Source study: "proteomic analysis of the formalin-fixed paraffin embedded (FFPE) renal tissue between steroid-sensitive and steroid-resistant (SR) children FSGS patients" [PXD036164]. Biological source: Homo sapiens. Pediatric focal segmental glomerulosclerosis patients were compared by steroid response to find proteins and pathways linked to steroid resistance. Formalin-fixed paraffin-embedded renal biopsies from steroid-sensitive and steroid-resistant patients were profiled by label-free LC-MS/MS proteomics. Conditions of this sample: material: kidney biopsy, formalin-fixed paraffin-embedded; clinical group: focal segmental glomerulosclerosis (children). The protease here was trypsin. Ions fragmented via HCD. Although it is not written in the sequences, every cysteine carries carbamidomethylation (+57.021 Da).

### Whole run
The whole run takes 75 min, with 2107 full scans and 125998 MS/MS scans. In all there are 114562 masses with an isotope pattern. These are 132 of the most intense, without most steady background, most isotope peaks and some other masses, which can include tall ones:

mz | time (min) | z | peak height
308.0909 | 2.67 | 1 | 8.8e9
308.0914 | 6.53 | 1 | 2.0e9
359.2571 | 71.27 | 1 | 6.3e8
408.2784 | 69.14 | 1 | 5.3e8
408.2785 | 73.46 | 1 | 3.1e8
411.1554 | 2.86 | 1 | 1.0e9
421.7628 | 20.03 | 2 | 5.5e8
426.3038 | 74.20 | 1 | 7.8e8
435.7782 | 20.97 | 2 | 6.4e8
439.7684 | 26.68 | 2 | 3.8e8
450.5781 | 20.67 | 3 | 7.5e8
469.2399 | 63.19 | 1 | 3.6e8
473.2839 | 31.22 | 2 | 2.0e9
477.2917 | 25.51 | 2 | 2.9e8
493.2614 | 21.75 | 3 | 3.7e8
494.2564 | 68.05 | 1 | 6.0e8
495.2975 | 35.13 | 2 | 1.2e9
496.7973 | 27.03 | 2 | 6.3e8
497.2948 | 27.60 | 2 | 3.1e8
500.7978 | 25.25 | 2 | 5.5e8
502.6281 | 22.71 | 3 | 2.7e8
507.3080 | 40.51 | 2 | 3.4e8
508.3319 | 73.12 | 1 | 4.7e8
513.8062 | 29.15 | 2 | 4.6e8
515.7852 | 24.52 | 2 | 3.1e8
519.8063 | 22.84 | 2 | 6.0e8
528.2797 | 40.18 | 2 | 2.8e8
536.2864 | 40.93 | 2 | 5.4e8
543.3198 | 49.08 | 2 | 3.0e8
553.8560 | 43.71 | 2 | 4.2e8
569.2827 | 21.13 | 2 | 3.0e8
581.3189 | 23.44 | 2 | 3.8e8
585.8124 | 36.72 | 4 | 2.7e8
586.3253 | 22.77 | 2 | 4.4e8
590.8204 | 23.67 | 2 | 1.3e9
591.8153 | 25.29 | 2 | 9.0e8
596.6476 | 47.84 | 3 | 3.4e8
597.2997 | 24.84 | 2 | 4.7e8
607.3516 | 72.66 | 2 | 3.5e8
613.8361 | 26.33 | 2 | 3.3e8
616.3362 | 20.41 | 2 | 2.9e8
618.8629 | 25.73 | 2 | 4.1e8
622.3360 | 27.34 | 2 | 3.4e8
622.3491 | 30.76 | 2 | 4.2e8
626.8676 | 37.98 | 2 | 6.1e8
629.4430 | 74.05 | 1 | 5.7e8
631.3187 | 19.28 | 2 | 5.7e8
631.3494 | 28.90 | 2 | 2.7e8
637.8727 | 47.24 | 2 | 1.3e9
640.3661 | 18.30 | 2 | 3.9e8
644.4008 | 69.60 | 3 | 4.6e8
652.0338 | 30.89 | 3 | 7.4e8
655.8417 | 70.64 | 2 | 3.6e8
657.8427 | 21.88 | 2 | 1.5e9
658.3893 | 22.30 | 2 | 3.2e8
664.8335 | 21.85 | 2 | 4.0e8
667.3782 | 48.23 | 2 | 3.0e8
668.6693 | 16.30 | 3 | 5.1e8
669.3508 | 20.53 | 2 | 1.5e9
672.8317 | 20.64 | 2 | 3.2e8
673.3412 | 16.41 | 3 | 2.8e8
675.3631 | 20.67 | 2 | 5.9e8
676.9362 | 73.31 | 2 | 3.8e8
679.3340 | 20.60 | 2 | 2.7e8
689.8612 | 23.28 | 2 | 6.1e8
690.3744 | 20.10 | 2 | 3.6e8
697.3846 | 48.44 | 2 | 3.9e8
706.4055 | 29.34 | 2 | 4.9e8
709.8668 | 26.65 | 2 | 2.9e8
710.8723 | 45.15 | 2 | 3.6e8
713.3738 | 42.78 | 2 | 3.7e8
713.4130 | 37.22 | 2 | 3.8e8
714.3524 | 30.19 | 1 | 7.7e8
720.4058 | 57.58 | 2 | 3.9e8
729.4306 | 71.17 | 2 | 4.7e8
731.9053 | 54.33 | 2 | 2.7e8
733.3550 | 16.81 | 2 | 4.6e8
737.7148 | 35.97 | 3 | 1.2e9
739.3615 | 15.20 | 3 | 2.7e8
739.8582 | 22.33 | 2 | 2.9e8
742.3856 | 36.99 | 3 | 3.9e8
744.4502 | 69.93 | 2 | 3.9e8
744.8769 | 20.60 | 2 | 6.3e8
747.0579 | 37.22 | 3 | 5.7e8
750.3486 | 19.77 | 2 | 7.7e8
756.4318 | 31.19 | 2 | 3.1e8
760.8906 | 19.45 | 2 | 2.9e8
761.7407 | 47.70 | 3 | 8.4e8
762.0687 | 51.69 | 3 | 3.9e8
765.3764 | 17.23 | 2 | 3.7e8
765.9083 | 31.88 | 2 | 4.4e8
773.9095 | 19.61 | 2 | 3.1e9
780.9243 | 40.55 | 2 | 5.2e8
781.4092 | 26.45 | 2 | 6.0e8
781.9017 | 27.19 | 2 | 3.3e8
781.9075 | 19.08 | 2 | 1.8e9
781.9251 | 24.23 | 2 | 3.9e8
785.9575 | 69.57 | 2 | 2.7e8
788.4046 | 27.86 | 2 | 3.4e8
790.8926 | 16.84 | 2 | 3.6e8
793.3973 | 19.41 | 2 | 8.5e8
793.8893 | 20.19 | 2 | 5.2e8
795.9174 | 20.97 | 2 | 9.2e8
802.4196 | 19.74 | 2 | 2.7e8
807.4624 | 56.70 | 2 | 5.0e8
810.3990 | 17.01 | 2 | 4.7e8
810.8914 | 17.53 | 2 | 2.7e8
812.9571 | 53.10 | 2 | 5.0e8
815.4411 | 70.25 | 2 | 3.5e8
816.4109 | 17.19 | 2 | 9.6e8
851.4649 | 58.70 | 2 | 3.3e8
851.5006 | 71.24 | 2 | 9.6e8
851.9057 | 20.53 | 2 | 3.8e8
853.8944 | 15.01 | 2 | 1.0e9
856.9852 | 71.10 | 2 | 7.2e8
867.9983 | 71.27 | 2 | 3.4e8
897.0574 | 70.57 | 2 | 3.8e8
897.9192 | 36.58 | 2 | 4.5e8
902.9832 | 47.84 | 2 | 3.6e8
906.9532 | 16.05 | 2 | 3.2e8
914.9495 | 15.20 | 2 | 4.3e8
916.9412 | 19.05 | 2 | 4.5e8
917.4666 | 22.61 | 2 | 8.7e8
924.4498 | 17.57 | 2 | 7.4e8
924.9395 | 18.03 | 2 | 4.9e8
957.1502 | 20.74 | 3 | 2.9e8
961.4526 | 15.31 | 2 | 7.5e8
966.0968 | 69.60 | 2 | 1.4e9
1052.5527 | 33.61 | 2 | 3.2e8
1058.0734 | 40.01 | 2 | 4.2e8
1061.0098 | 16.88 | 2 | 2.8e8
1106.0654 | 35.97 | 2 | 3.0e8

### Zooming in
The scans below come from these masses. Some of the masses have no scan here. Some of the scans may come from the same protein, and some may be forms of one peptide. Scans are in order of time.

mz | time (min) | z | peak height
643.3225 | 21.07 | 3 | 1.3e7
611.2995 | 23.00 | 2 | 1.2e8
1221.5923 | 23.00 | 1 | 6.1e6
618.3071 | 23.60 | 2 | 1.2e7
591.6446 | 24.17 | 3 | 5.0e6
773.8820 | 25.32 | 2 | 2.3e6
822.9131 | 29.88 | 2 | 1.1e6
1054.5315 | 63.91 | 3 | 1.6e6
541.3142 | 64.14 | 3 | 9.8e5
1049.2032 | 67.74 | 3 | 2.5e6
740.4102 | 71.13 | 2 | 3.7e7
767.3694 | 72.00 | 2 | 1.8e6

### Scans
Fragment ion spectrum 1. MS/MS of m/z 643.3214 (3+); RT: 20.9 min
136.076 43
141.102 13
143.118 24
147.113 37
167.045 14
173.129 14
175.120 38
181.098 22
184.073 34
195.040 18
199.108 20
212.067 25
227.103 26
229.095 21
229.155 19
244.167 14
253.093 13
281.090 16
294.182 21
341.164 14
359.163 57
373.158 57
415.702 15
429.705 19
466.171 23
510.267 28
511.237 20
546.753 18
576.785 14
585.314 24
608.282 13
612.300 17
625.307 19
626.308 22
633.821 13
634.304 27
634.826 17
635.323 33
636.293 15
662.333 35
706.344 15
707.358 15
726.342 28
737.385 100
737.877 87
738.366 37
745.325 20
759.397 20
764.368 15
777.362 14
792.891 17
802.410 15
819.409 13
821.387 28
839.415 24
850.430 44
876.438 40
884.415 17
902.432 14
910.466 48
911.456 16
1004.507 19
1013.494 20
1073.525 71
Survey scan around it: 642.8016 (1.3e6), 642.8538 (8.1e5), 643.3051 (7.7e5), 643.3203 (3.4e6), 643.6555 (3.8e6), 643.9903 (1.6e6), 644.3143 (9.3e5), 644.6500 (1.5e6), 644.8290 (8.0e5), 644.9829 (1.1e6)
Peak labels: no assignments
Likeliest peptide: no reliable match

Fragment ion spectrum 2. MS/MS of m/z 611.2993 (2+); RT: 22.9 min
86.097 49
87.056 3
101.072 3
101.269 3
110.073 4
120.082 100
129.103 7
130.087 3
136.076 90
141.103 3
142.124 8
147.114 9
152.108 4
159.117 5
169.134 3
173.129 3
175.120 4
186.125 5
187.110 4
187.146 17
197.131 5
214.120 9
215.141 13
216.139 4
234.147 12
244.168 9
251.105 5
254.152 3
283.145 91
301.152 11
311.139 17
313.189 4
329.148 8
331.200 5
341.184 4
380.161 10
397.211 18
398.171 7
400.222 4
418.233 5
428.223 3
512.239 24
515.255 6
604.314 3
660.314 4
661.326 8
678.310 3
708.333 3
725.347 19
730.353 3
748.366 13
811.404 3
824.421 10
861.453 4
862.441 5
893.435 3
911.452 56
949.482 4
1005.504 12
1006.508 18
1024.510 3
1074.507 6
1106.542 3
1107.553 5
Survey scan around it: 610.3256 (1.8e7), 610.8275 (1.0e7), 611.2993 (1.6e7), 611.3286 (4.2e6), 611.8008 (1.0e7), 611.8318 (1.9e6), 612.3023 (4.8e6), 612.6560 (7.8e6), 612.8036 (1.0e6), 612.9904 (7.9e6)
Peak labels: 147.114: y1 +K, 234.147: y2 +S, 397.211: y3 +Y, 512.239: y4 +D, 725.347: y6 +NV, 824.421: y7 +V, 911.452: y8 +S, 1074.507: y9 +Y, 311.139: b2 +FY, 398.171: b3 +S, 129.103: y1-H2O, 130.087: y1-NH3, 216.139: y2-H2O, 708.333: y6-NH3, 893.435: y8-H2O, 380.161: b3-H2O, 283.145: a2, 186.125: internal VN-CO, 187.110: internal SV, 214.120: internal VN, 251.105: internal YS, 301.152: internal SVN, 313.189: internal VNV, 329.148: internal NVD, 400.222: internal SVNV, 87.056: immonium N, 120.082: immonium F, 136.076: immonium Y
Likeliest peptide: FYSVNVDYSK
Assignment confidence: confident
Could also be: none in contention
Source protein: Cytochrome c oxidase subunit NDUFA4 (NDUFA4, O00483)
Looks chimeric with: LTGSLSGWSSPK [z=2] - 215.141: b2, 244.168: y2, 331.200: y3, 418.233: y4, 604.314: y5, 748.366: y7, 861.453: y8, 1005.504: y10

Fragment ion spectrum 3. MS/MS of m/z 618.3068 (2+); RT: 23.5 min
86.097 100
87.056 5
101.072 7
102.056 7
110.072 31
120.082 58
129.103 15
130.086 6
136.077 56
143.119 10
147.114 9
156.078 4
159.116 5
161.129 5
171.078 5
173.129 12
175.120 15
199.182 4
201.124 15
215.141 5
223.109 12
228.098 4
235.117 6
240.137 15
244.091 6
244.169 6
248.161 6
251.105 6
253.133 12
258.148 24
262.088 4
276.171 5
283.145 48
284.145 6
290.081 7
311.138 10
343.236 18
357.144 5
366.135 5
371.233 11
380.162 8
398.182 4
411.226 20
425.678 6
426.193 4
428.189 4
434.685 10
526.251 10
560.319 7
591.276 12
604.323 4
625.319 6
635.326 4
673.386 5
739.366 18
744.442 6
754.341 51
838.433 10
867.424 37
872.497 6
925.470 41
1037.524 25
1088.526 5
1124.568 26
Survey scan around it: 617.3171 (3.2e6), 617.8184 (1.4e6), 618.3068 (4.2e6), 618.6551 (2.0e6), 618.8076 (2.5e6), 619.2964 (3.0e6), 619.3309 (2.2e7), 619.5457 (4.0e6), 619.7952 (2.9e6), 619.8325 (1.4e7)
Peak labels: no assignments
Likeliest peptide: none found

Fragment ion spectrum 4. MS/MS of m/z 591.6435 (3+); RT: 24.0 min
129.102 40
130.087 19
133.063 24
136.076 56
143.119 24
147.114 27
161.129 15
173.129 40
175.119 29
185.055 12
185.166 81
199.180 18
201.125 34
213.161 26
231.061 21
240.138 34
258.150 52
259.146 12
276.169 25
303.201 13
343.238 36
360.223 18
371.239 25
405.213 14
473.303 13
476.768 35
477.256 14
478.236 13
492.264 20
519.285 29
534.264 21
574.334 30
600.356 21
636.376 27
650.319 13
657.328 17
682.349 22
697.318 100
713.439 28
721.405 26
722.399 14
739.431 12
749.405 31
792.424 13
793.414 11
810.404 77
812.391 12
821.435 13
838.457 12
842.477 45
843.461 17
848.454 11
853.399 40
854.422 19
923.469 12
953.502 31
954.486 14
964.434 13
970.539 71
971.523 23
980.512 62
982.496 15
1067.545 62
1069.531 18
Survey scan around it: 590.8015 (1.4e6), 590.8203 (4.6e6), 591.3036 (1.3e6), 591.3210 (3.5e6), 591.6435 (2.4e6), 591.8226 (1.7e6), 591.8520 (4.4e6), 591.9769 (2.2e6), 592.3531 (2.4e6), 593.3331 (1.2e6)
Peak labels: 147.114: y1 +K, 519.285: y5, 682.349: y6 +Y, 853.399: y8 +GN, 276.169: b2 +KF, 574.334: b5 +NAL, 721.405: b6 +F, 129.102: y1-H2O, 130.087: y1-NH3, 201.125: y2-NH3, 964.434: y9-NH3, 259.146: b2-NH3, 136.076: immonium Y
Likeliest peptide: KFNALFAQGNYSE(me)AAK
Assignment confidence: doubtful
Could also be: KFNALFAQGNYSEAAK(me) (doubtful)
Too few site-determining ions to place the modification firmly.
Source protein: Clathrin heavy chain 1 (CLTC, Q00610), if the peptide is right

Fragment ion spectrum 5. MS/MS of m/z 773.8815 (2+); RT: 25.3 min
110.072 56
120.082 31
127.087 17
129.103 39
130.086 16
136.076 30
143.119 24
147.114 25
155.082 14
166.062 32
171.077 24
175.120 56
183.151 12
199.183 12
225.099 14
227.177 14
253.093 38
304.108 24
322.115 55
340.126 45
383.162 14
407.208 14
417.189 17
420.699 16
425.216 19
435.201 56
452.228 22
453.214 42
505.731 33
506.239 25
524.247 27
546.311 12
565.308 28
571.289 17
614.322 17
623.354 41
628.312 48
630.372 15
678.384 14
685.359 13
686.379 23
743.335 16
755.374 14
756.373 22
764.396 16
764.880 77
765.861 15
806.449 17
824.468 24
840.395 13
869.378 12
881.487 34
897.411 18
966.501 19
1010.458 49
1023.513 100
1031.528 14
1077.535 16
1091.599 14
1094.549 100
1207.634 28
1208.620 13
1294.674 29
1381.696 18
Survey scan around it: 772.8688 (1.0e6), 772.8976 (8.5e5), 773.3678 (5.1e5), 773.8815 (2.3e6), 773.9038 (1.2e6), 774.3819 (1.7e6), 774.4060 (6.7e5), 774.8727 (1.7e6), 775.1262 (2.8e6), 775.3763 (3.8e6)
Peak labels: 175.120: y1 +R, 452.228: y3 +NY, 565.308: y4 +I, 678.384: y5 +I, 806.449: y6 +Q, 966.501: y7 +C, 1023.513: y8 +G, 1094.549: y9 +A, 1207.634: y10 +L, 1294.674: y11 +S, 1381.696: y12 +S, 166.062: b1 +(fo)-H, 253.093: b2 +S, 340.126: b3 +S, 453.214: b4 +L, 524.247: b5 +A, 869.378: b8 +GCQ, 322.115: b3-H2O, 435.201: b4-H2O, 506.239: b5-H2O, 1077.535: b10-H2O, 225.099: a2, 425.216: a4, 764.880: p-H2O(2+), 199.183: internal II-CO, 227.177: internal II, 110.072: immonium H, 136.076: immonium Y
Likeliest peptide: (fo)-HSSLAGCQIINYR
Assignment confidence: fairly confident
Could also be: none in contention
Source protein: Clathrin heavy chain 1 (CLTC, Q00610)

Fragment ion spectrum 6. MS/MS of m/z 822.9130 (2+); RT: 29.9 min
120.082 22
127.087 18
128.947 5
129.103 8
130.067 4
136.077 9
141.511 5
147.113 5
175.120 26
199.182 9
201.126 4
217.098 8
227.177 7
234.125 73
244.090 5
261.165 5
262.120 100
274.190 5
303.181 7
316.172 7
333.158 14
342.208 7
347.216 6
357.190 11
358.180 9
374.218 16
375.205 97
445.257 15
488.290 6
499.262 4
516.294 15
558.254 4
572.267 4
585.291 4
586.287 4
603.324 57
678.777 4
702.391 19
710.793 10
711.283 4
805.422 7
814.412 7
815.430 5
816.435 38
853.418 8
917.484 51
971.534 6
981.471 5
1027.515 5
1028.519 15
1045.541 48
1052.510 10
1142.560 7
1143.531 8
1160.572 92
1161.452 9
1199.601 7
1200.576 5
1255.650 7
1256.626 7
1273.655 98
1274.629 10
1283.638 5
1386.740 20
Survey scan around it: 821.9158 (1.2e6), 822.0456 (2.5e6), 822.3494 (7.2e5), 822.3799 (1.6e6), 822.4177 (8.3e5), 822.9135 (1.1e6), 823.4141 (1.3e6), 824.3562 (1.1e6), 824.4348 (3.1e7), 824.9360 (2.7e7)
Peak labels: 147.113: y1 +K, 853.418: y8, 981.471: y9 +Q, 1052.510: y10 +A, 262.120: b2 +FN, 333.158: b3 +A, 129.103: y1-H2O, 201.126: y2-NH3, 234.125: a2, 120.082: immonium F, 136.077: immonium Y
Likeliest peptide: FNALFAQGNYSE(me)AAK
Assignment confidence: doubtful
Could also be: none in contention
Source protein: Clathrin heavy chain 1 (CLTC, Q00610), if the peptide is right

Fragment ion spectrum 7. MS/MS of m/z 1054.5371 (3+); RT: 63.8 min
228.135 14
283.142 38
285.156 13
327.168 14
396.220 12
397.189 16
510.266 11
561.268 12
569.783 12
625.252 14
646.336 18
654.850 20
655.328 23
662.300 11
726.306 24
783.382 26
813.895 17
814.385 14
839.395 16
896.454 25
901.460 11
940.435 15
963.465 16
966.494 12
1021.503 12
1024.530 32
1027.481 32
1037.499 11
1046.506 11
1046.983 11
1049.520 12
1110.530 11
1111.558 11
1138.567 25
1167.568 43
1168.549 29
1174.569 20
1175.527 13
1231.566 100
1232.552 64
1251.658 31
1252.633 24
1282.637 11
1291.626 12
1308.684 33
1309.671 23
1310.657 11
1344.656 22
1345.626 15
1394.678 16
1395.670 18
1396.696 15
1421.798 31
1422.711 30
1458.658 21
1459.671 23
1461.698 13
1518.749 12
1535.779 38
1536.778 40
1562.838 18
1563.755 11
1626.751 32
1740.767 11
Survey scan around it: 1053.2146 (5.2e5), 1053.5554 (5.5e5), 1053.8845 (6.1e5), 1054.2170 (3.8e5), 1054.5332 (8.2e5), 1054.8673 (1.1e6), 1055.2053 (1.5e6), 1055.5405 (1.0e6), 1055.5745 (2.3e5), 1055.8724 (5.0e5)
Peak labels: 625.252: y5, 726.306: y6 +T, 839.395: y7 +L, 940.435: y8 +T, 1027.481: y9 +S, 1231.566: y11 +GF, 1344.656: y12 +I, 1458.658: y13 +N, 1626.751: y15 +PA, 813.895: y15(2+), 1310.657: y24(2+), 655.328: b5, 783.382: b6 +Q, 896.454: b7 +L, 1024.530: b8 +Q, 1138.567: b9 +N, 569.783: b9(2+), 1251.658: b10 +L, 1308.684: b11 +G, 654.850: b11(2+), 1535.779: b13 +IN, 1111.558: b20(2+), 662.300: y6-CH4SO, 963.465: y9-CH4SO, 1167.568: y11-CH4SO, 561.268: b9-NH3(2+), 1291.626: b11-NH3, 646.336: b11-NH3(2+), 1518.749: b13-NH3, 228.135: internal NL, 283.142: internal NPA, 285.156: internal NLG, 397.189: internal NPAN, 1459.671: y13+i, 1536.778: b13+i
Likeliest peptide: FQEHLQLQNLGINPANIGFSTLTM(ox)ESDK
Assignment confidence: confident
Could also be: none in contention
Source protein: Clathrin heavy chain 1 (CLTC, Q00610)

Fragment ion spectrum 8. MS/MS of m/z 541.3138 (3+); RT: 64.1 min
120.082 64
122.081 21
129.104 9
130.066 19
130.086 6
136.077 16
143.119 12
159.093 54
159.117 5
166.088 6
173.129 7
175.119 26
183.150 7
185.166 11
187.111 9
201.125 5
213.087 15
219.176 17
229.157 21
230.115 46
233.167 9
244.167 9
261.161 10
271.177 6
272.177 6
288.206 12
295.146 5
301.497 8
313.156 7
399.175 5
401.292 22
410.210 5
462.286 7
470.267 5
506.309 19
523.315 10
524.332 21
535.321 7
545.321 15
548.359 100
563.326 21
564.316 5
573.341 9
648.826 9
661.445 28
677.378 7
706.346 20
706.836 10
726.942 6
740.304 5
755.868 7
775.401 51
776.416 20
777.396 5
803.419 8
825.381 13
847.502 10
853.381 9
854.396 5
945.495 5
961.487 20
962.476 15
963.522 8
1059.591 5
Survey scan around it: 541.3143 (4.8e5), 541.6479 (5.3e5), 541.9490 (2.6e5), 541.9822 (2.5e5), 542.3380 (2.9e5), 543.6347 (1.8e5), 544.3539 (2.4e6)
Peak labels: 175.119: y1 +R, 288.206: y2 +L, 401.292: y3 +L, 548.359: y4 +F, 661.445: y5 +I, 1059.591: y8 +PDW, 563.326: b5, 775.401: b7 +PD, 961.487: b8 +W, 271.177: y2-NH3, 545.321: b5-H2O, 213.087: internal PD, 233.167: internal IF-CO, 261.161: internal IF, 120.082: immonium F, 136.077: immonium Y, 159.093: immonium W
Likeliest peptide: K(me)VGYTPDWIFLLR
Assignment confidence: fairly confident
Could also be: none in contention
Source protein: Clathrin heavy chain 1 (CLTC, Q00610) (or a close relative)

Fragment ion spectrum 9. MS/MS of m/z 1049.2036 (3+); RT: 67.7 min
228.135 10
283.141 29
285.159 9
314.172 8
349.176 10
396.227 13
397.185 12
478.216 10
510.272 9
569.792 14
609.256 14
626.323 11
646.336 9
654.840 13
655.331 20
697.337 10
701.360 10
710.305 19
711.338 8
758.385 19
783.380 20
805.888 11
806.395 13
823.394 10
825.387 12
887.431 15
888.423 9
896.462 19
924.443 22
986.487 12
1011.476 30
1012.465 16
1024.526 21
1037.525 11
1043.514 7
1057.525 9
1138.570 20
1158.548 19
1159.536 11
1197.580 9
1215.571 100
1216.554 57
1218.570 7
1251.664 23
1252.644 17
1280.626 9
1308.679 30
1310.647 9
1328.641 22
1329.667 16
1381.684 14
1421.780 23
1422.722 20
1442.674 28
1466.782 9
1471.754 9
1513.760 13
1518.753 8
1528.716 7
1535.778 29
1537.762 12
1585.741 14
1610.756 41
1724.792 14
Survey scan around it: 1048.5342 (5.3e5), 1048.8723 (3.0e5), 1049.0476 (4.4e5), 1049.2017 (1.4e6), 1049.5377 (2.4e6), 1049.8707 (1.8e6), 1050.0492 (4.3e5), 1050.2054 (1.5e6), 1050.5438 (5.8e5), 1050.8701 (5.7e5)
Relative to scan 7, the neutral mass is about 16.00 Da lighter. The peaks in common include that scan's b7, b8, b9, b9(2+), b10, b11, b11(2+) and b13. Moved by the same mass: that scan's y5 to 609.256, y6 to 710.305, y7 to 823.394, y8 to 924.443, y9 to 1011.476.
Peak labels: 349.176: y3 +SDK, 478.216: y4 +E, 609.256: y5 +M, 710.305: y6 +T, 823.394: y7 +L, 924.443: y8 +T, 1011.476: y9 +S, 1158.548: y10 +F, 1215.571: y11 +G, 1328.641: y12 +I, 1442.674: y13 +N, 1610.756: y15 +PA, 805.888: y15(2+), 1724.792: y16 +N, 655.331: b5, 783.380: b6 +Q, 896.462: b7 +L, 1024.526: b8 +Q, 1138.570: b9 +N, 569.792: b9(2+), 1251.664: b10 +L, 626.323: b10(2+), 1308.679: b11 +G, 654.840: b11(2+), 1421.780: b12 +I, 1535.778: b13 +N, 1310.647: y12-H2O, 646.336: b11-NH3(2+), 1518.753: b13-NH3, 1043.514: p-NH3(3+), 228.135: internal NL, 283.141: internal NPA, 285.159: internal NLG, 396.227: internal INPA, 397.185: internal NPAN, 806.395: y15(2+)+i
Likeliest peptide: FQEHLQLQNLGINPANIGFSTLTMESDK
Assignment confidence: confident
Could also be: none in contention
Source protein: Clathrin heavy chain 1 (CLTC, Q00610)

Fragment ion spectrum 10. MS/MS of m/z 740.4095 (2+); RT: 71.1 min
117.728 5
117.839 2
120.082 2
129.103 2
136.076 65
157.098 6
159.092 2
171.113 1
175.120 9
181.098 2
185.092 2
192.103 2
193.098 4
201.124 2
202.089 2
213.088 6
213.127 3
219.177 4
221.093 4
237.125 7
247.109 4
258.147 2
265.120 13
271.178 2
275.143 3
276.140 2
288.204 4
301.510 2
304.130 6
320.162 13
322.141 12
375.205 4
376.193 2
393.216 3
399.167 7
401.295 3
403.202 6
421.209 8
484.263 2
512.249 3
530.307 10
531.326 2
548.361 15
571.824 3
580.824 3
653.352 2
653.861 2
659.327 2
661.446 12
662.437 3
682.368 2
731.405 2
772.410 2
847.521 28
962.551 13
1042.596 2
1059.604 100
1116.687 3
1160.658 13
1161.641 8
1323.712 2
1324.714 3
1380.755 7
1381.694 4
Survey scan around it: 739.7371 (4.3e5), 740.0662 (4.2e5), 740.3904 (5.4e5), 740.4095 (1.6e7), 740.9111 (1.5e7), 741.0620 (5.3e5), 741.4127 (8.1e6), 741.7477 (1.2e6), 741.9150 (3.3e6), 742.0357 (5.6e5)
Relative to scan 8, this peptide measures about 142.12 Da lighter. Recurring here: that scan's y1, y2, y3, y4, y5 and y8. Shifted by that mass: that scan's b5 to 421.209 (b4 here).
Peak labels: 175.120: y1 +R, 288.204: y2 +L, 401.295: y3 +L, 548.361: y4 +F, 661.446: y5 +I, 847.521: y6 +W, 962.551: y7 +D, 1059.604: y8 +P, 530.307: y8(2+), 1160.658: y9 +T, 580.824: y9(2+), 1323.712: y10 +Y, 1380.755: y11 +G, 157.098: b2 +VG, 320.162: b3 +Y, 421.209: b4 +T, 271.178: y2-NH3, 531.326: y4-NH3, 571.824: y9-H2O(2+), 653.352: y10-H2O(2+), 682.368: y11-NH3(2+), 403.202: b4-H2O, 129.103: a2, 393.216: a4, 731.405: p-H2O(2+), 185.092: internal PD-CO, 193.098: internal GY-CO, 213.088: internal PD, 221.093: internal GY, 237.125: internal YT-CO, 247.109: internal YT-H2O, 265.120: internal YT, 304.130: internal GYT-H2O, 322.141: internal GYT, 399.167: internal PDW, 772.410: internal PDWIFL, 120.082: immonium F, 136.076: immonium Y, 159.092: immonium W, 1324.714: y10+i
Likeliest peptide: VGYTPDWIFLLR
Assignment confidence: confident
Could also be: none in contention
Source protein: Clathrin heavy chain 1 (CLTC, Q00610) (or a close relative)

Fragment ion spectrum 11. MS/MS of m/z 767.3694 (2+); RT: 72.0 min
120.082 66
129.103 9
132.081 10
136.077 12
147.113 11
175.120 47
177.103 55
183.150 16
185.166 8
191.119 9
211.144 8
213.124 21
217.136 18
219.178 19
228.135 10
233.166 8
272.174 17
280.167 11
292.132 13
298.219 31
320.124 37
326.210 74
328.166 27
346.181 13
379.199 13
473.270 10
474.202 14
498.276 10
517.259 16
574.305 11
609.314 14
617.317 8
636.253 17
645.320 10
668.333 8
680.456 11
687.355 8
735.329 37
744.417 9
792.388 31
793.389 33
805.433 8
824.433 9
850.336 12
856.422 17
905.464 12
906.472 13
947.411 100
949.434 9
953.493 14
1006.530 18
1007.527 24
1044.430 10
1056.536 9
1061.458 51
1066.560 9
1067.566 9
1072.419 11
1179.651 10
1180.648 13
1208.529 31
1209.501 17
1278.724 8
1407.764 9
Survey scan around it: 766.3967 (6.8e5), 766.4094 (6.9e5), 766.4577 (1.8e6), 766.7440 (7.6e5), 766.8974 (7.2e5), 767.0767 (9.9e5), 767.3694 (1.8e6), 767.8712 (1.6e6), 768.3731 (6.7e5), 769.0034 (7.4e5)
Peak labels: 175.120: y1 +R, 636.253: y4 +CWD, 735.329: y5 +V, 850.336: y6 +D, 947.411: y7 +P, 474.202: y7(2+), 1061.458: y8 +N, 1208.529: y9 +F, 213.124: b2 +(fo)-LA, 326.210: b3 +L, 473.270: b4 +F, 1044.430: y8-NH3, 120.082: immonium F
Likeliest peptide: (fo)-LALFNPDVCWDR
Assignment confidence: fairly confident
Could also be: none in contention
Source protein: Cytochrome c oxidase subunit NDUFA4 (NDUFA4, O00483)

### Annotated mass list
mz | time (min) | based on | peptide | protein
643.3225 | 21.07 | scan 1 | unknown | -
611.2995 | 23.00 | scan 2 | FYSVNVDYSK | NDUFA4
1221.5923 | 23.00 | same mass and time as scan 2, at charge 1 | FYSVNVDYSK | NDUFA4
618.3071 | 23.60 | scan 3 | unknown | -
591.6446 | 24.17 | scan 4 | KFNALFAQGNYSE(me)AAK (only a guess) | CLTC, if the peptide is right
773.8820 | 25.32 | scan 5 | (fo)-HSSLAGCQIINYR | CLTC
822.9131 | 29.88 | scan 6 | FNALFAQGNYSE(me)AAK (only a guess) | CLTC, if the peptide is right
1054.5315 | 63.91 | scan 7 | FQEHLQLQNLGINPANIGFSTLTM(ox)ESDK | CLTC
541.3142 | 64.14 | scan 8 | K(me)VGYTPDWIFLLR | CLTC (or a close relative)
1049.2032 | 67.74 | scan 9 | FQEHLQLQNLGINPANIGFSTLTMESDK | CLTC
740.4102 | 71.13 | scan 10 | VGYTPDWIFLLR | CLTC (or a close relative)
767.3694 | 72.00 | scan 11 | (fo)-LALFNPDVCWDR | NDUFA4

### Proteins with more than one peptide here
- Scans 2 and 11: 2 peptides of Cytochrome c oxidase subunit NDUFA4 (NDUFA4, O00483). These scans cover residues 36-47 and 64-73 of its 81 residues.
- Scans 5, 7, 8, 9 and 10: 4 peptides of Clathrin heavy chain 1 (CLTC, Q00610). These scans cover residues 9-36, 145-157 and 507-519 of its 1675 residues. 2 of the peptides could also come from a close relative. Scans 4 and 6 may belong here too.